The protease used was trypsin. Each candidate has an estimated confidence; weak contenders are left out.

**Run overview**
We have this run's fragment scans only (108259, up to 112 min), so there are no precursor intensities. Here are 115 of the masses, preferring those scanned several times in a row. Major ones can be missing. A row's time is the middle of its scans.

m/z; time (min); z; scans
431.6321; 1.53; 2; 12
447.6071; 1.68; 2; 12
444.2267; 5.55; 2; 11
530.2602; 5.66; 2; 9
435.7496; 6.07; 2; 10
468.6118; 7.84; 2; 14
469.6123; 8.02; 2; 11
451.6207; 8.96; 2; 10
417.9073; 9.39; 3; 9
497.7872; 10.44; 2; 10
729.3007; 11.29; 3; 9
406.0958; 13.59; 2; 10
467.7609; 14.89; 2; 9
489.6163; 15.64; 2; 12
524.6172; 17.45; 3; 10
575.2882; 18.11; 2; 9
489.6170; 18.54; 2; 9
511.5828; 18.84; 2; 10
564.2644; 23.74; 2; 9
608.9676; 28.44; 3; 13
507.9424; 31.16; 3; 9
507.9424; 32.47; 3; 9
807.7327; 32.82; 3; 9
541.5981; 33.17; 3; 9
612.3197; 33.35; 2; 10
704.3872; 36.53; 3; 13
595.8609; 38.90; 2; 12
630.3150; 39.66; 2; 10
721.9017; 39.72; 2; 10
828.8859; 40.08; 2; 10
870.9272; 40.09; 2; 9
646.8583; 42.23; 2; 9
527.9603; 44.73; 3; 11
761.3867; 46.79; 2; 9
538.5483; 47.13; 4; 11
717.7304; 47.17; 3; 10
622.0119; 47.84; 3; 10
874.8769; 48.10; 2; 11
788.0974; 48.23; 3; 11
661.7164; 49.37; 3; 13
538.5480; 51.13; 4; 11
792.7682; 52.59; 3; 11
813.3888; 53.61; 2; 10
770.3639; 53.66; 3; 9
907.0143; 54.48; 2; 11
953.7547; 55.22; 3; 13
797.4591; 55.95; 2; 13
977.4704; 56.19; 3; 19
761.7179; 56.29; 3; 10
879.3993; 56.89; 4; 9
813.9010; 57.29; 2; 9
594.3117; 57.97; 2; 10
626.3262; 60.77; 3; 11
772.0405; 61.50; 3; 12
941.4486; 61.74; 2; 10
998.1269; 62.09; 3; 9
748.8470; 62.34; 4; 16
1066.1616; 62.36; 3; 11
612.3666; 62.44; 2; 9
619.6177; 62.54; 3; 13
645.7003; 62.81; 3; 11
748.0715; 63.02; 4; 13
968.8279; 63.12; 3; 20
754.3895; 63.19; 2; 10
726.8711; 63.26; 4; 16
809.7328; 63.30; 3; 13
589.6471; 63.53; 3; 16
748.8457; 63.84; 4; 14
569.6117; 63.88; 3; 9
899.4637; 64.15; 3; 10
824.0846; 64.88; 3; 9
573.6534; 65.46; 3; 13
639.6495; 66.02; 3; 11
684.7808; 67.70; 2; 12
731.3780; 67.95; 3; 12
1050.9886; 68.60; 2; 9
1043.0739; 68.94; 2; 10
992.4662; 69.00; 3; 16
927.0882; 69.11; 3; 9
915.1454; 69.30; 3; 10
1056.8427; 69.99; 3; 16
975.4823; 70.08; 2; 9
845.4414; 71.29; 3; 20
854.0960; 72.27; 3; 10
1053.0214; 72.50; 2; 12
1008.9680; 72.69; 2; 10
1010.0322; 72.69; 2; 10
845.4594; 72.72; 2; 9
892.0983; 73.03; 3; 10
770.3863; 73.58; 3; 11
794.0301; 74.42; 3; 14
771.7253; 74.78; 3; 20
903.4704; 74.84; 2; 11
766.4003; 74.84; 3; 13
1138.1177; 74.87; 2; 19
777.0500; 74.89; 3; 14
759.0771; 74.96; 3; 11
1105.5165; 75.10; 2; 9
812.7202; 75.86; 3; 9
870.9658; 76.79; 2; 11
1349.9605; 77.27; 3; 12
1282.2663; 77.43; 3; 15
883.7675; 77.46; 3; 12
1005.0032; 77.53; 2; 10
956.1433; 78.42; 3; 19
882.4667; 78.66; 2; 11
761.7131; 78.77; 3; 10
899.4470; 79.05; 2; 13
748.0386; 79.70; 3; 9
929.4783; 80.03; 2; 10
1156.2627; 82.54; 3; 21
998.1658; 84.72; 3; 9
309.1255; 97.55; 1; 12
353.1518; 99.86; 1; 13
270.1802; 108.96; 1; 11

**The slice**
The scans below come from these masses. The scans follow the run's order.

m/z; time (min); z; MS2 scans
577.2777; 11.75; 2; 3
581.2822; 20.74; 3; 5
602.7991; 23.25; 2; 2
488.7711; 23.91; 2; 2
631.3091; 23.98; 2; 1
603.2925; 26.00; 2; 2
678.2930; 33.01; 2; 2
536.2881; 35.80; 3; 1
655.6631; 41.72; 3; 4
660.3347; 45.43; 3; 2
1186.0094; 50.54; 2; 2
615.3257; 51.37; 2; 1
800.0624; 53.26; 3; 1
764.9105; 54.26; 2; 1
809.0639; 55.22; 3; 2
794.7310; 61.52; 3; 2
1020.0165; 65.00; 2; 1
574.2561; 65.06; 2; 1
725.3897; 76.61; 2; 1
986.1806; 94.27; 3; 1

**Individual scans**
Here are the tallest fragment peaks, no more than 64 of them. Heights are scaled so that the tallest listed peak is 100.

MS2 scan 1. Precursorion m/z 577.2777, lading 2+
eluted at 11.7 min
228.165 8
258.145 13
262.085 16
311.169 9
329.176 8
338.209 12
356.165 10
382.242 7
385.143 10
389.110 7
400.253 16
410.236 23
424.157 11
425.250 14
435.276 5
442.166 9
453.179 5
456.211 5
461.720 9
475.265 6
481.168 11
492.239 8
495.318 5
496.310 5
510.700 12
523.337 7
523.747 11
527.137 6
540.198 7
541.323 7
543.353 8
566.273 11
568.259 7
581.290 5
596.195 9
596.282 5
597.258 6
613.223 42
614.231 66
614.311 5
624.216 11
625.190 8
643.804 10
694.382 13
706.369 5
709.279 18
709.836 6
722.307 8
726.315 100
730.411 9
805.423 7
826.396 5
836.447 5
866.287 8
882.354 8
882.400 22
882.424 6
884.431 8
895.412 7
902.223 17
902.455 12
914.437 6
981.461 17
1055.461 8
Peptide call: ATVGVIGNGDHN
Confidence: secure, 99%
Could also be: none found
Assignments:
- y3, 385.14
- y4, 442.17
- y6, 613.22
- y7, 726.32
- y9, 882.40
- y10, 981.46
- b4, 329.18
- b6, 541.32
- b10, 884.43
- y4-18, 424.16
- y6-17, 596.20
- y7-17, 709.28
- b4-18, 311.17
- b5-18, 410.24
- b8-18, 694.38

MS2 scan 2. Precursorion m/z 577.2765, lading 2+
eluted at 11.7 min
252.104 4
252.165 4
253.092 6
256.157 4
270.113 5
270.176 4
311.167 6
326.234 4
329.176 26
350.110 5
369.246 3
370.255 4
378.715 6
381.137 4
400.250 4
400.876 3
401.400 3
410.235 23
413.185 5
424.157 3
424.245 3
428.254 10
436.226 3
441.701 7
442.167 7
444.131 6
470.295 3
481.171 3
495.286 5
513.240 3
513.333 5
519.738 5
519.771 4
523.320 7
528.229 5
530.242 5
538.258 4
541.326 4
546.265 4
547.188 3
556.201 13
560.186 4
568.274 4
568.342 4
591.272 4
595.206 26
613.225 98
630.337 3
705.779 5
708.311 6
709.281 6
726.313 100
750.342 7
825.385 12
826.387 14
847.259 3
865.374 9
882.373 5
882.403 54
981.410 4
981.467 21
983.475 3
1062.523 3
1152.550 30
Same precursor as scan 1 and at about the same time. Shared peaks include scan 1's b4, b6, y4, y6, y7, y9 and y10.
Peptide call: ATVGVIGNGDHN
Confidence: secure, 99%
Could also be: none found
Assignments:
- y2, 270.11
- y4, 442.17
- y5, 556.20
- y6, 613.23
- y7, 726.31
- y8, 825.39
- y8^2, 413.19
- y9, 882.40
- y9^2, 441.70
- y10, 981.47
- b4, 329.18
- b5, 428.25
- b6, 541.33
- y2-17, 253.09
- y4-18, 424.16
- y6-18, 595.21
- y7-18, 708.31
- y7-17, 709.28
- y9-17, 865.37
- b4-18, 311.17
- b5-18, 410.24
- b6-18, 523.32
- a5, 400.25
- a6, 513.33
- precursor-18^2, 568.27
- VGVI internal, 369.25

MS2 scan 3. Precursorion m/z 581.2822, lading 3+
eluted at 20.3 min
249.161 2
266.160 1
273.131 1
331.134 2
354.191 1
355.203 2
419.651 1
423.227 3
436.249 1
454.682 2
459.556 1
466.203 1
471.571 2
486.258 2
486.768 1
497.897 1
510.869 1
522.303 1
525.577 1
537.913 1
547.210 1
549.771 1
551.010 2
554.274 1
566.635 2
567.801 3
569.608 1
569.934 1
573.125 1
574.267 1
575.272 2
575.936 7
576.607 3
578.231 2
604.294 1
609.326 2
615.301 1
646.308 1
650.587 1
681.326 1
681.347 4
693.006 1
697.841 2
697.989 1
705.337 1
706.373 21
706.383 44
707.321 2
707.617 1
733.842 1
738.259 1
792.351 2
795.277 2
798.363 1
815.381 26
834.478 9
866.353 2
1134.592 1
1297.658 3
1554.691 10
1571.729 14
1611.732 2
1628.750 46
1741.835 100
Peptide call: LGC[Carbamidomethyl]NYYHKPSVFTR
Confidence: secure, 99%
Could also be: none found
Assignments:
- y3, 423.23
- y4, 522.30
- y5, 609.33
- y6, 706.38
- y7, 834.48
- y9, 1134.59
- y9^2, 567.80
- y10, 1297.66
- y12, 1571.73
- y13, 1628.75
- b3, 331.13
- b7^2, 454.68
- b12^2, 733.84
- y11-17^2, 697.84
- y12-17, 1554.69
- y13-17, 1611.73
- precursor-18^3, 575.27
- precursor, 1741.84
- HK internal, 266.16
- NYYH internal, 578.23

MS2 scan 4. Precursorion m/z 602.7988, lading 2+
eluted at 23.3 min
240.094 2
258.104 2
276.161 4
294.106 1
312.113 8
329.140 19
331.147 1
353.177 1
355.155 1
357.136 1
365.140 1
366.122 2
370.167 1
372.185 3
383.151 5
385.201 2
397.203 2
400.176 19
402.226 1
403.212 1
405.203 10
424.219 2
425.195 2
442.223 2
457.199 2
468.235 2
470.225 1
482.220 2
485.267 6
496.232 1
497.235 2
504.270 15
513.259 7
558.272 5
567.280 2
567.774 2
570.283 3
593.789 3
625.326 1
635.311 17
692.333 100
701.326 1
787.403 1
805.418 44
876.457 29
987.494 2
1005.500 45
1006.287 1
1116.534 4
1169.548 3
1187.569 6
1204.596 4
Peptide call: AQEALGMVETR
Confidence: secure, 99%
Could also be: none found
Assignments:
- y2, 276.16
- y3, 405.20
- y4, 504.27
- y5, 635.31
- y6, 692.33
- y7, 805.42
- y7^2, 403.21
- y8, 876.46
- y9, 1005.50
- y10^2, 567.28
- b3, 329.14
- b4, 400.18
- b5, 513.26
- b6, 570.28
- b7, 701.33
- y7-18, 787.40
- y9-18, 987.49
- y10-17, 1116.53
- y10-18^2, 558.27
- b3-17, 312.11
- b4-17, 383.15
- b5-17, 496.23
- a4, 372.19
- a5, 485.27
- precursor-18^2, 593.79
- precursor, 1204.60
- QE-18 internal, 240.09
- QE internal, 258.10
- QEAL internal, 442.22

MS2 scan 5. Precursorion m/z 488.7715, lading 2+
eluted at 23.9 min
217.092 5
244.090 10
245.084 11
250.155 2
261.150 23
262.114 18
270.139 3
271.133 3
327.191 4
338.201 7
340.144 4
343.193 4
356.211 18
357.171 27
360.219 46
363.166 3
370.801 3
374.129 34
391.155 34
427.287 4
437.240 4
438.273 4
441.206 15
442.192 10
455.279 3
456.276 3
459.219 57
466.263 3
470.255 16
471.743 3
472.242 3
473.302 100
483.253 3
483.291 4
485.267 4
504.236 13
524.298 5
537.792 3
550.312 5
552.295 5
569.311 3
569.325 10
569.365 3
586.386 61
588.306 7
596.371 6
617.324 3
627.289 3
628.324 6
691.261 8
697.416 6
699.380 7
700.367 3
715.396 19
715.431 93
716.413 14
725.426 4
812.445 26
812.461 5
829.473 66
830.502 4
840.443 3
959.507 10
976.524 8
Peptide call: FNEIIVNK
Confidence: secure, 99%
Could also be: none found
Assignments:
- y2, 261.15
- y3, 360.22
- y4, 473.30
- y5, 586.39
- y6, 715.43
- y7, 829.47
- b2, 262.11
- b3, 391.16
- b4, 504.24
- b5, 617.32
- y3-17, 343.19
- y4-17, 456.28
- y5-17, 569.37
- y6-18, 697.42
- y7-17, 812.45
- b2-17, 245.08
- b3-17, 374.13
- b6-17, 699.38
- a3, 363.17
- NE internal, 244.09
- EII-18 internal, 338.20
- EII internal, 356.21
- NEI internal, 357.17
- EIIV internal, 455.28
- NEII internal, 470.26

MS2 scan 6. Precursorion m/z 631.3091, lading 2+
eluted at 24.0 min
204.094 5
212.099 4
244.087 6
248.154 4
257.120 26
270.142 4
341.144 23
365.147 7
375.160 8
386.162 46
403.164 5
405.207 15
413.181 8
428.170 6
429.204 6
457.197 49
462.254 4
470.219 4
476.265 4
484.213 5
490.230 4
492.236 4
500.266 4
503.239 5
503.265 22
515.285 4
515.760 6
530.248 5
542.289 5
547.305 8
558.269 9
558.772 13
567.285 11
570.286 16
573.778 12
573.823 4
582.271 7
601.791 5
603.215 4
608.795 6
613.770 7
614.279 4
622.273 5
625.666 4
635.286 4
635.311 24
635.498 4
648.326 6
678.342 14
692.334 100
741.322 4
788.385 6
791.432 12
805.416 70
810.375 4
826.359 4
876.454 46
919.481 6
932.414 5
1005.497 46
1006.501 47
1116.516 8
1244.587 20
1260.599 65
Compared with scan 4, this peptide measures about 57.02 Da heavier. The peaks in common include scan 4's y3, y5, y6, y7, y8, y9 and y10^2. Shifted by that mass: that scan's b3 to 386.16, b4 to 457.20, b5 to 570.29.
Peptide call: [Carbamidomethyl]-AQEALGMVETR
Confidence: probable, 85%
Could also be: none found
Assignments:
- y3, 405.21
- y5, 635.31
- y6, 692.33
- y7, 805.42
- y8, 876.45
- y9, 1005.50
- y10^2, 567.29
- b2, 257.12
- b3, 386.16
- b4, 457.20
- b5, 570.29
- y7-17, 788.39
- y10-17, 1116.52
- y10-18^2, 558.27
- y10-17^2, 558.77
- b7-17, 741.32
- a4, 429.20
- a5, 542.29
- y9 isotope, 1006.50

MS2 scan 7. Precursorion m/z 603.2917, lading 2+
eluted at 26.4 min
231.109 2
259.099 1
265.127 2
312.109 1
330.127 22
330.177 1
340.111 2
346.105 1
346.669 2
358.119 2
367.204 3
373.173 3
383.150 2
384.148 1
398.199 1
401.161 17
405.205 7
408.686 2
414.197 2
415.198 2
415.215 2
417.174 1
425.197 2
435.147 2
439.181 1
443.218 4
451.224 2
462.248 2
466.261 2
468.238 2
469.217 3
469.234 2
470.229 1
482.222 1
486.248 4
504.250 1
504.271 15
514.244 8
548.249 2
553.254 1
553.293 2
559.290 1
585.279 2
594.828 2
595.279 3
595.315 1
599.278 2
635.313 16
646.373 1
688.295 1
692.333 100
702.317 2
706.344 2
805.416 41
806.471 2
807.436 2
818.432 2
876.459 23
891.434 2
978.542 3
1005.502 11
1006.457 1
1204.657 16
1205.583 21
Relative to scan 4, this peptide measures about 0.99 Da heavier. Shared peaks include that scan's y3, y4, y5, y6, y7, y8 and y9. Moved by the same mass: that scan's b3 to 330.13, b4 to 401.16, b5 to 514.24, b7 to 702.32.
Peptide call: AQ[Deamidated]EALGMVETR
Confidence: secure, 98%
Could also be: none found
Assignments:
- y3, 405.21
- y4, 504.27
- y5, 635.31
- y6, 692.33
- y6^2, 346.67
- y7, 805.42
- y8, 876.46
- y9, 1005.50
- b3, 330.13
- b4, 401.16
- b5, 514.24
- b7, 702.32
- b4-18, 383.15
- b6-18, 553.25
- a5, 486.25
- GMVE internal, 417.17

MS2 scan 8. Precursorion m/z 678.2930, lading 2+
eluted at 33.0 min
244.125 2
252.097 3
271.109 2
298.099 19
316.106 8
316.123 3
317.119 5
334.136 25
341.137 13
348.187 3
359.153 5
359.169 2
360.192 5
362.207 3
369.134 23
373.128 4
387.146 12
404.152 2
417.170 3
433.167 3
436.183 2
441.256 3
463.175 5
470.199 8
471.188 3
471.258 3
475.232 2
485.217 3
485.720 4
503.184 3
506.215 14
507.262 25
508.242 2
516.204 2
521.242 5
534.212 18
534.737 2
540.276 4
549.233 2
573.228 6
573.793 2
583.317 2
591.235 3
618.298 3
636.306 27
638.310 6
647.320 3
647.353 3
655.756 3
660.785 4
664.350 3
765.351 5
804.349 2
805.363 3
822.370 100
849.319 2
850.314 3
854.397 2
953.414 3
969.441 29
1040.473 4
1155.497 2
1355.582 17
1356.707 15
Peptide call: EADAFGEEFANR
Confidence: secure, 99%
Could also be: none found
Assignments:
- y3, 360.19
- y4, 507.26
- y5, 636.31
- y6, 765.35
- y7, 822.37
- y8, 969.44
- y8^2, 485.22
- y9, 1040.47
- y10, 1155.50
- b3, 316.11
- b4, 387.15
- b5, 534.21
- b6, 591.24
- b8, 849.32
- y5-18, 618.30
- y7-18, 804.35
- b3-18, 298.10
- b4-18, 369.13
- b5-18, 516.20
- b6-18, 573.23
- a4, 359.15
- precursor, 1355.58
- DAF internal, 334.14
- FGEE internal, 463.18

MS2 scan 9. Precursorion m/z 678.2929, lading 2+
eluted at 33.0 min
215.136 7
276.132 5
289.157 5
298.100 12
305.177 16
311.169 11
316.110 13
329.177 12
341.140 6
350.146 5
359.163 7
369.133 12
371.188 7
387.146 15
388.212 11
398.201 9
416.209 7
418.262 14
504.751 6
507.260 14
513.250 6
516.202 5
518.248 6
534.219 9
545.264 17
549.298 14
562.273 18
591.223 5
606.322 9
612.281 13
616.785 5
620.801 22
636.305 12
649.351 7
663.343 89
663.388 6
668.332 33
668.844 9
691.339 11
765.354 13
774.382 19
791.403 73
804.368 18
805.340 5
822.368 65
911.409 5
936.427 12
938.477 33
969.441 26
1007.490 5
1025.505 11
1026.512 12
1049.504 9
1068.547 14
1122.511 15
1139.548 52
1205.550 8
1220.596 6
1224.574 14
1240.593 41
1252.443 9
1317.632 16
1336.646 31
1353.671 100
The same precursor as scan 8 and at about the same time. Recurring here: scan 8's b3, b4, b5, y4, y5, y6, y7 and y8.
Peptide call: EADAFGEEFANR
Confidence: secure, 99%
Could also be: none found
Assignments:
- y2, 289.16
- y4, 507.26
- y5, 636.31
- y6, 765.35
- y7, 822.37
- y8, 969.44
- b3, 316.11
- b4, 387.15
- b5, 534.22
- y7-18, 804.37
- y7-17, 805.34
- b3-18, 298.10
- b4-18, 369.13
- b5-18, 516.20

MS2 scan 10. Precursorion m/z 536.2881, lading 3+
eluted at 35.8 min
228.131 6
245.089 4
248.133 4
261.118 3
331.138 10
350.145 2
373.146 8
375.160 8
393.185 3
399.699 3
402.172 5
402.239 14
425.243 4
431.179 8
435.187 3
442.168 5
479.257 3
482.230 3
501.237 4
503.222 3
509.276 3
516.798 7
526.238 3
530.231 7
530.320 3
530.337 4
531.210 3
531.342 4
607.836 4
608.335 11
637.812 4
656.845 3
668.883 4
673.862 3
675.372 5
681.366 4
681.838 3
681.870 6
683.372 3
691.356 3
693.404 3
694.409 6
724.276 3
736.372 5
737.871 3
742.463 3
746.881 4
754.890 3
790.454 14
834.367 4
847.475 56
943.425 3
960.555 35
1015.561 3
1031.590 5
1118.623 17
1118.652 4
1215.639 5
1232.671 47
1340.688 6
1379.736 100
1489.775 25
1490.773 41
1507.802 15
Peptide call: VQFNSAIGPYKGGLR
Confidence: secure, 99%
Could also be: none found
Assignments:
- y4, 402.24
- y5, 530.34
- y6, 693.40
- y7, 790.45
- y8, 847.48
- y9, 960.56
- y10, 1031.59
- y11, 1118.62
- y12, 1232.67
- y13, 1379.74
- y14, 1507.80
- b2, 228.13
- y12-17, 1215.64
- y12-18^2, 607.84
- y12-17^2, 608.34
- y13-18^2, 681.37
- y13-17^2, 681.87
- y14-18, 1489.78
- y14-17, 1490.77

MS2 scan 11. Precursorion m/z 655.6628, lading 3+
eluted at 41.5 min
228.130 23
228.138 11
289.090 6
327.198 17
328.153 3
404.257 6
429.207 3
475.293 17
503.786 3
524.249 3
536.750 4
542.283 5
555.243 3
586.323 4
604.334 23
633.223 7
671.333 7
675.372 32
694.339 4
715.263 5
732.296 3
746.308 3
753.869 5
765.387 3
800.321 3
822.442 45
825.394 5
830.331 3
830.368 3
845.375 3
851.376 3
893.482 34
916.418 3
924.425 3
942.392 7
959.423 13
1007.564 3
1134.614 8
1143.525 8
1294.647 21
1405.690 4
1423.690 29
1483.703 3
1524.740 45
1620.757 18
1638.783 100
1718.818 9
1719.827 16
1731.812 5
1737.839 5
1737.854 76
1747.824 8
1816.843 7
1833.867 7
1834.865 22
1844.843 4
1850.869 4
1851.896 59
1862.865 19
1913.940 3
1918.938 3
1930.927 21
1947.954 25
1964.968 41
Peptide call: INVNTEC[Carbamidomethyl]QLAFAEATRK
Confidence: secure, 99%
Could also be: none found
Assignments:
- y3, 404.26
- y4, 475.29
- y5, 604.33
- y6, 675.37
- y7, 822.44
- y8, 893.48
- y9^2, 503.79
- y10, 1134.61
- y11, 1294.65
- y12, 1423.69
- y13, 1524.74
- y14, 1638.78
- y15, 1737.85
- y16, 1851.90
- b2, 228.14
- b3, 327.20
- b5, 542.28
- b6, 671.33
- b8, 959.42
- b10, 1143.53
- y5-18, 586.32
- y12-18, 1405.69
- y13-18^2, 753.87
- y14-18, 1620.76
- y15-18, 1719.83
- y16-18, 1833.87
- y16-17, 1834.87
- b8-17, 942.39
- precursor, 1964.97
- NVNT internal, 429.21

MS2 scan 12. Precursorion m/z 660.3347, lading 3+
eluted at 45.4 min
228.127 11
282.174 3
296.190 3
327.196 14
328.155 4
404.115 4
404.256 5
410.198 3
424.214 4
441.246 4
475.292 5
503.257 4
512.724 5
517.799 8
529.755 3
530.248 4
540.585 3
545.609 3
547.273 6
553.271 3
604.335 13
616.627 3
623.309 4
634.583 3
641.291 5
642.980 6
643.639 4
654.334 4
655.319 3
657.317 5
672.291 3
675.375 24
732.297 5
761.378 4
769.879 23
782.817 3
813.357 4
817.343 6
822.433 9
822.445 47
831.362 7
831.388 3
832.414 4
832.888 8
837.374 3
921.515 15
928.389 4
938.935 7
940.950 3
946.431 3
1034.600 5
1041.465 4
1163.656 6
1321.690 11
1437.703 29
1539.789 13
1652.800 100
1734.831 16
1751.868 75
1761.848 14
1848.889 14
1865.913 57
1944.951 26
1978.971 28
Compared with scan 11, this peptide measures about 14.02 Da heavier. Recurring here: scan 11's b3, y3, y4, y5, y6 and y7. Moved by the same mass: scan 11's y12 to 1437.70, y14 to 1652.80, y15 to 1751.87, y16 to 1865.91.
Peptide call: INVNTE[Methyl]C[Carbamidomethyl]QLAFAEATRK
Confidence: uncertain, 60%
Could also be: none found
Assignments:
- y3, 404.26
- y4, 475.29
- y5, 604.34
- y6, 675.38
- y7, 822.45
- y12, 1437.70
- y13^2, 769.88
- y14, 1652.80
- y15, 1751.87
- y16, 1865.91
- b3, 327.20
- b4, 441.25
- y13-17^2, 761.38
- y15-17, 1734.83
- y16-17, 1848.89
- b4-17, 424.21
- precursor-18^3, 654.33

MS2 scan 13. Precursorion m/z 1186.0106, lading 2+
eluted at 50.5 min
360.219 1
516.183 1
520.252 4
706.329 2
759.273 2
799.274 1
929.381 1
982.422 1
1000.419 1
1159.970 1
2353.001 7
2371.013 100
Peptide call: GVDDENEGLATGTENYWC[Carbamidomethyl]VNK
Confidence: probable, 90%
Could also be: none found
Assignments:
- y3, 360.22
- y4, 520.25
- y5, 706.33
- b5, 516.18
- b7, 759.27
- b9, 929.38
- b10, 1000.42
- b8-17, 799.27

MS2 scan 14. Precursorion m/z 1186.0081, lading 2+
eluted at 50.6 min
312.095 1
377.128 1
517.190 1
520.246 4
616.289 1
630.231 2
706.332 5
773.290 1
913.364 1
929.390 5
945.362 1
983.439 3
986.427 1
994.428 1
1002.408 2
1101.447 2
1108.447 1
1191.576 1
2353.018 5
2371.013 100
Same precursor as scan 13 and at about the same time. Recurring here: scan 13's b9, y4 and y5.
Peptide call: GVDDENEGLATGTENYWC[Carbamidomethyl]VNK
Confidence: probable, 90%
Could also be: none found
Assignments:
- y4, 520.25
- y5, 706.33
- y7, 983.44
- b6, 630.23
- b9, 929.39
- precursor, 2371.01

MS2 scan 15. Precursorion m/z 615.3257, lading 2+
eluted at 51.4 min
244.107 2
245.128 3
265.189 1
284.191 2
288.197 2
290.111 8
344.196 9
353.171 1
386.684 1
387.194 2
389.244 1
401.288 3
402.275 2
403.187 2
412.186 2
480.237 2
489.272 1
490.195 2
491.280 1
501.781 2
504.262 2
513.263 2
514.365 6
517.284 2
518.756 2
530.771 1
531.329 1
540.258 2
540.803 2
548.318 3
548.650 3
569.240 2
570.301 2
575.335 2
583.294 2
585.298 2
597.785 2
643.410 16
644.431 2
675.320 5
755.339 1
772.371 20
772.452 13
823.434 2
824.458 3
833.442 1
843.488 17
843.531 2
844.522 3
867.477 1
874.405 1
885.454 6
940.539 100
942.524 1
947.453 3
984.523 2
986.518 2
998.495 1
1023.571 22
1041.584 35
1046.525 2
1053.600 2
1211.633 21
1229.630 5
Peptide call: GMTPAEELLIR
Confidence: secure, 99%
Could also be: none found
Assignments:
- y2, 288.20
- y3, 401.29
- y4, 514.37
- y5, 643.41
- y6, 772.45
- y7, 843.49
- y8, 940.54
- y9, 1041.58
- b3, 290.11
- y9-18, 1023.57
- b6-18, 569.24

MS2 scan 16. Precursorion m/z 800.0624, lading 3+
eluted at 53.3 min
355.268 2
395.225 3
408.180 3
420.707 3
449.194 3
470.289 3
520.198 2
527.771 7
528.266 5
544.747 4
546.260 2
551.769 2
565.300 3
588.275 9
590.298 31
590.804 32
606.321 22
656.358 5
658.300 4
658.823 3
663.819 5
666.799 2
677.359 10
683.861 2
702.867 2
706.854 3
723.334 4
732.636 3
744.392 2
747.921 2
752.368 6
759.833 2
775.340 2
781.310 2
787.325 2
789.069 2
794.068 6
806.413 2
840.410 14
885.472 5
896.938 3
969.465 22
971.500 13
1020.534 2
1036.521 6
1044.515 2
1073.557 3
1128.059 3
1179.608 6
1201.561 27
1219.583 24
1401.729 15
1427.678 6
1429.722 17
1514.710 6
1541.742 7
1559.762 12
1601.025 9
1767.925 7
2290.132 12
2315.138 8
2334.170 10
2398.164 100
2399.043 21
Peptide call: ILKDGEDISTM[Oxidation]PIEYAPNFTK
Confidence: secure, 99%
Could also be: none found
Assignments:
- y3, 395.23
- y5, 606.32
- y6, 677.36
- y7, 840.41
- y7^2, 420.71
- y8, 969.47
- y10, 1179.61
- y10^2, 590.30
- y11^2, 663.82
- y12, 1427.68
- y13, 1514.71
- b3, 355.27
- b4, 470.29
- b6, 656.36
- b9, 971.50
- b11, 1219.58
- b12^2, 658.82
- b13, 1429.72
- b16^2, 896.94
- b10-18^2, 527.77
- b10-17^2, 528.27
- b11-18, 1201.56
- b13-17^2, 706.85
- b14-17, 1541.74
- a13, 1401.73
- precursor-18^3, 794.07
- precursor, 2398.16
- y10^2 isotope, 590.80

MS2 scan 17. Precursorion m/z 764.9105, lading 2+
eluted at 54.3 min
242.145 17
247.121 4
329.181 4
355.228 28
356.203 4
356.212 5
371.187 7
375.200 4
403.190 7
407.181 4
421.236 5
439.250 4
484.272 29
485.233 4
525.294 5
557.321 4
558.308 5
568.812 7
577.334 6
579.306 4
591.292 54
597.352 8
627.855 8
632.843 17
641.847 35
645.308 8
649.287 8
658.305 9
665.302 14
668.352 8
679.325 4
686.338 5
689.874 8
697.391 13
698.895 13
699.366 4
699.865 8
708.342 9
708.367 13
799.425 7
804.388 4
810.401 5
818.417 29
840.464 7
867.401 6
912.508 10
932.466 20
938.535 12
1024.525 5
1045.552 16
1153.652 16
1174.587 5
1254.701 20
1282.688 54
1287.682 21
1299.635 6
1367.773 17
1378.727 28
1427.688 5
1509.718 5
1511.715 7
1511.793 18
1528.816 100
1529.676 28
Peptide call: IQLELNQVKSEID
Confidence: secure, 99%
Could also be: none found
Assignments:
- y5, 591.29
- y7, 818.42
- y8, 932.47
- y9, 1045.55
- y10, 1174.59
- y11, 1287.68
- y12^2, 708.37
- b2, 242.15
- b3, 355.23
- b4, 484.27
- b5, 597.35
- b8, 938.54
- b10, 1153.65
- b10^2, 577.33
- b11, 1282.69
- b11^2, 641.85
- y12-18^2, 699.37
- y12-17^2, 699.87
- b9-17^2, 525.29
- b10-17^2, 568.81
- b11-18^2, 632.84
- b12-17, 1378.73
- b12-17^2, 689.87
- a11, 1254.70
- precursor, 1528.82
- LEL internal, 356.21
- QLE internal, 371.19
- ELNQ internal, 485.23

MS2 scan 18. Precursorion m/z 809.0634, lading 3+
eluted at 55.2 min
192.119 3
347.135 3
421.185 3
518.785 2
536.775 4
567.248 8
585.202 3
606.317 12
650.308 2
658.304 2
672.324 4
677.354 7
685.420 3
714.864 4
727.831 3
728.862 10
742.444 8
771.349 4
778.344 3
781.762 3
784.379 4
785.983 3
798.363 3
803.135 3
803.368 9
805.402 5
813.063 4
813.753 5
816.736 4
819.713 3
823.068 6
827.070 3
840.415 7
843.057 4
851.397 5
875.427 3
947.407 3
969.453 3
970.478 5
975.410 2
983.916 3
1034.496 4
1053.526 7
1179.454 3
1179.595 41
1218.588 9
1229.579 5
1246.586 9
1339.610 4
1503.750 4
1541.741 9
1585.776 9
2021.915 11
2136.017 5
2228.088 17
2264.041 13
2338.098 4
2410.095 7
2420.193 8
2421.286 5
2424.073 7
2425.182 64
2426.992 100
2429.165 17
Peptide call: unknown

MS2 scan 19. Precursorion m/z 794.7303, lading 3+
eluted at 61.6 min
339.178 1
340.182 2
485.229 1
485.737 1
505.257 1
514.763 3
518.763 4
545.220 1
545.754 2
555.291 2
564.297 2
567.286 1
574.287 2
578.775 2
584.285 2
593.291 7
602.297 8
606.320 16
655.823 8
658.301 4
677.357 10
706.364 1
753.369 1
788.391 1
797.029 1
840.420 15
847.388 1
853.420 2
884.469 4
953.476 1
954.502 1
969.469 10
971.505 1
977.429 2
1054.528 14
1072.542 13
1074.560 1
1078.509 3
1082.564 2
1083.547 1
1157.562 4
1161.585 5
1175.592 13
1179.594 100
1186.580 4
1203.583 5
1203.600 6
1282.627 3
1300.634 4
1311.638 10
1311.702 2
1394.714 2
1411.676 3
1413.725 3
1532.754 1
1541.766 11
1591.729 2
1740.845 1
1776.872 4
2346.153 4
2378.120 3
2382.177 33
Relative to scan 16, this peptide measures about 16.00 Da lighter. The peaks in common include scan 16's b9, y5, y6, y7, y8 and y10. Shifted by that mass, divided by the ion's charge: scan 16's b11 to 1203.60, b13 to 1413.73, y11^2 to 655.82, y12 to 1411.68.
Peptide call: ILKDGEDISTMPIEYAPNFTK
Confidence: secure, 99%
Could also be: none found
Assignments:
- y5, 606.32
- y6, 677.36
- y6^2, 339.18
- y7, 840.42
- y8, 969.47
- y8^2, 485.23
- y9, 1082.56
- y10, 1179.59
- y11^2, 655.82
- y12, 1411.68
- y12^2, 706.36
- y19^2, 1078.51
- b8, 884.47
- b9, 971.51
- b10, 1072.54
- b11, 1203.60
- b11^2, 602.30
- b12, 1300.63
- b13, 1413.73
- b15^2, 853.42
- b16, 1776.87
- y10-18, 1161.59
- b7-18, 753.37
- b9-18, 953.48
- b10-18, 1054.53
- b11-17, 1186.58
- b11-18^2, 593.29
- b12-18, 1282.63
- a11, 1175.59
- precursor, 2382.18
- PIEYA internal, 574.29

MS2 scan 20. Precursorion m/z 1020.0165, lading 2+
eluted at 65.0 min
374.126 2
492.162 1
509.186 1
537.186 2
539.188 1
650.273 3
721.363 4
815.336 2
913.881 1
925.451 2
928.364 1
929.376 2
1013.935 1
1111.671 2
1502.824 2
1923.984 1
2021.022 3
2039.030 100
Peptide call: DSNGYIYDPEGIKLDIVK
Confidence: probable, 90%
Could also be: none found
Assignments:
- y10, 1111.67
- y13, 1502.82
- y17, 1923.98
- b4, 374.13
- b5, 537.19
- b6, 650.27
- b8, 928.36

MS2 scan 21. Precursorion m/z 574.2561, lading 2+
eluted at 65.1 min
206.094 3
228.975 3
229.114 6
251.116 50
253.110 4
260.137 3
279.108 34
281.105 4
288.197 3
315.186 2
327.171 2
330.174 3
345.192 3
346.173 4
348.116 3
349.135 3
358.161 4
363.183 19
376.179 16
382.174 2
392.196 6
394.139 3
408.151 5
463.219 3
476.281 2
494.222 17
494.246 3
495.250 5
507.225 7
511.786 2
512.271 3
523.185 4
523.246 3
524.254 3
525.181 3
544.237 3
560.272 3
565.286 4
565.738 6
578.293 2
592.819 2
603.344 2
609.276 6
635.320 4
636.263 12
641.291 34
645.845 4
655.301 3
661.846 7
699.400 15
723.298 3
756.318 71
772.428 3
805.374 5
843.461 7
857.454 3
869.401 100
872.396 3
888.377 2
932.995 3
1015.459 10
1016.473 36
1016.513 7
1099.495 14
Peptide call: MFLDFMESK
Confidence: secure, 99%
Could also be: none found
Assignments:
- y3, 363.18
- y4, 494.22
- y5, 641.29
- y6, 756.32
- y7, 869.40
- y8, 1016.47
- b3, 392.20
- b4, 507.23
- a2, 251.12
- precursor-17^2, 565.74
- DFM internal, 394.14
- DFME internal, 523.19

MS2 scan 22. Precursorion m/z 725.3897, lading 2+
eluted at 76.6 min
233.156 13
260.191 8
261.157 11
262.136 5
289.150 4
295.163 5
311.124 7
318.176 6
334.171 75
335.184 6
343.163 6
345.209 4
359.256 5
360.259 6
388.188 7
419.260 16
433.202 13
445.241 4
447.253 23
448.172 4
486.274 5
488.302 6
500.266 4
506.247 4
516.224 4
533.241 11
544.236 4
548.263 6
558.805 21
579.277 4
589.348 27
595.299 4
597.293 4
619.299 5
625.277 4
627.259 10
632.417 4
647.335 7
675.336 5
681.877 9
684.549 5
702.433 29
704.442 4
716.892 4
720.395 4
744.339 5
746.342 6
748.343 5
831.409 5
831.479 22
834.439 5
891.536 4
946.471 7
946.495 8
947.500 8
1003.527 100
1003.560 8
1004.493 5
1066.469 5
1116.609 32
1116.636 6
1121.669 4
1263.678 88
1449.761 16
Peptide call: SVFLGDELTEVLK
Confidence: secure, 99%
Could also be: none found
Assignments:
- y2, 260.19
- y3, 359.26
- y4, 488.30
- y5, 589.35
- y6, 702.43
- y7, 831.48
- y8, 946.50
- y9, 1003.53
- y10, 1116.61
- y10^2, 558.81
- y11, 1263.68
- y12^2, 681.88
- b3, 334.17
- b4, 447.25
- b6, 619.30
- b7, 748.34
- b5-18, 486.27
- a4, 419.26
- precursor-17^2, 716.89
- precursor, 1449.76
- FL internal, 261.16
- FLG internal, 318.18
- FLGD internal, 433.20
- y8 isotope, 947.50

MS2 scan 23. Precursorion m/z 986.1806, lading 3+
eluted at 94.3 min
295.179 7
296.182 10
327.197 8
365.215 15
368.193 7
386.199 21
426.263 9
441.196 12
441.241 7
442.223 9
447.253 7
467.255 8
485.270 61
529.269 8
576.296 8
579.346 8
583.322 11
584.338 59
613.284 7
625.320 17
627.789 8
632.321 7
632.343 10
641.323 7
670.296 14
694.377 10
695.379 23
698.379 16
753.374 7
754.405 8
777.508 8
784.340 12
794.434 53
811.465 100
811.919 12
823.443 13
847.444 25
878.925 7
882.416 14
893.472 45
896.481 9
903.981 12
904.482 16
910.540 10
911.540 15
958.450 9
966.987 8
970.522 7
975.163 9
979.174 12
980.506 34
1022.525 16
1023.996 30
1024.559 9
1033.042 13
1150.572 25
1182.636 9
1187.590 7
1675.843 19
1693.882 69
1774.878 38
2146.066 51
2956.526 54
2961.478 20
Peptide call: VNTAVVNIVNGTPVEDALQEAQDTLAFK
Confidence: secure, 99%
Could also be: none found
Assignments:
- y3, 365.22
- y5, 579.35
- y6, 694.38
- y8, 893.47
- y9, 1022.53
- y10, 1150.57
- y11^2, 632.34
- y16, 1774.88
- y18^2, 966.99
- y19^2, 1024.00
- y20, 2146.07
- b4, 386.20
- b5, 485.27
- b6, 584.34
- b7, 698.38
- b8, 811.47
- b9, 910.54
- b10, 1024.56
- b12, 1182.64
- b17, 1693.88
- y16-18^2, 878.93
- y18-17^2, 958.45
- b4-18, 368.19
- b5-18, 467.26
- b8-17, 794.43
- b17-18, 1675.84
- precursor-17^3, 980.51
- precursor, 2956.53
- PVED internal, 441.20
- NIVN internal, 441.24
- PVEDAL internal, 625.32

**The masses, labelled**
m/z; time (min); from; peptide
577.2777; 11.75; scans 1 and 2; ATVGVIGNGDHN
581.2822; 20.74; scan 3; LGC[Carbamidomethyl]NYYHKPSVFTR
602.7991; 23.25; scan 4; AQEALGMVETR
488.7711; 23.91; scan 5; FNEIIVNK
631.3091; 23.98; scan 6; [Carbamidomethyl]-AQEALGMVETR
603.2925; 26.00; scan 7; AQ[Deamidated]EALGMVETR
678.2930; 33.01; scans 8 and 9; EADAFGEEFANR
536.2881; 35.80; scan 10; VQFNSAIGPYKGGLR
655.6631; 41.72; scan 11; INVNTEC[Carbamidomethyl]QLAFAEATRK
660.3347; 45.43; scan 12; INVNTE[Methyl]C[Carbamidomethyl]QLAFAEATRK (uncertain)
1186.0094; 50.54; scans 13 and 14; GVDDENEGLATGTENYWC[Carbamidomethyl]VNK
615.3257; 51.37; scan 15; GMTPAEELLIR
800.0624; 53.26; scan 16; ILKDGEDISTM[Oxidation]PIEYAPNFTK
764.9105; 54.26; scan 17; IQLELNQVKSEID
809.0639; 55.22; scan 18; unlabelled
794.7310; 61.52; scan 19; ILKDGEDISTMPIEYAPNFTK
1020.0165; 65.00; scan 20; DSNGYIYDPEGIKLDIVK
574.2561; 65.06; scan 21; MFLDFMESK
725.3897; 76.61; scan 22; SVFLGDELTEVLK
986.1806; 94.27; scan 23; VNTAVVNIVNGTPVEDALQEAQDTLAFK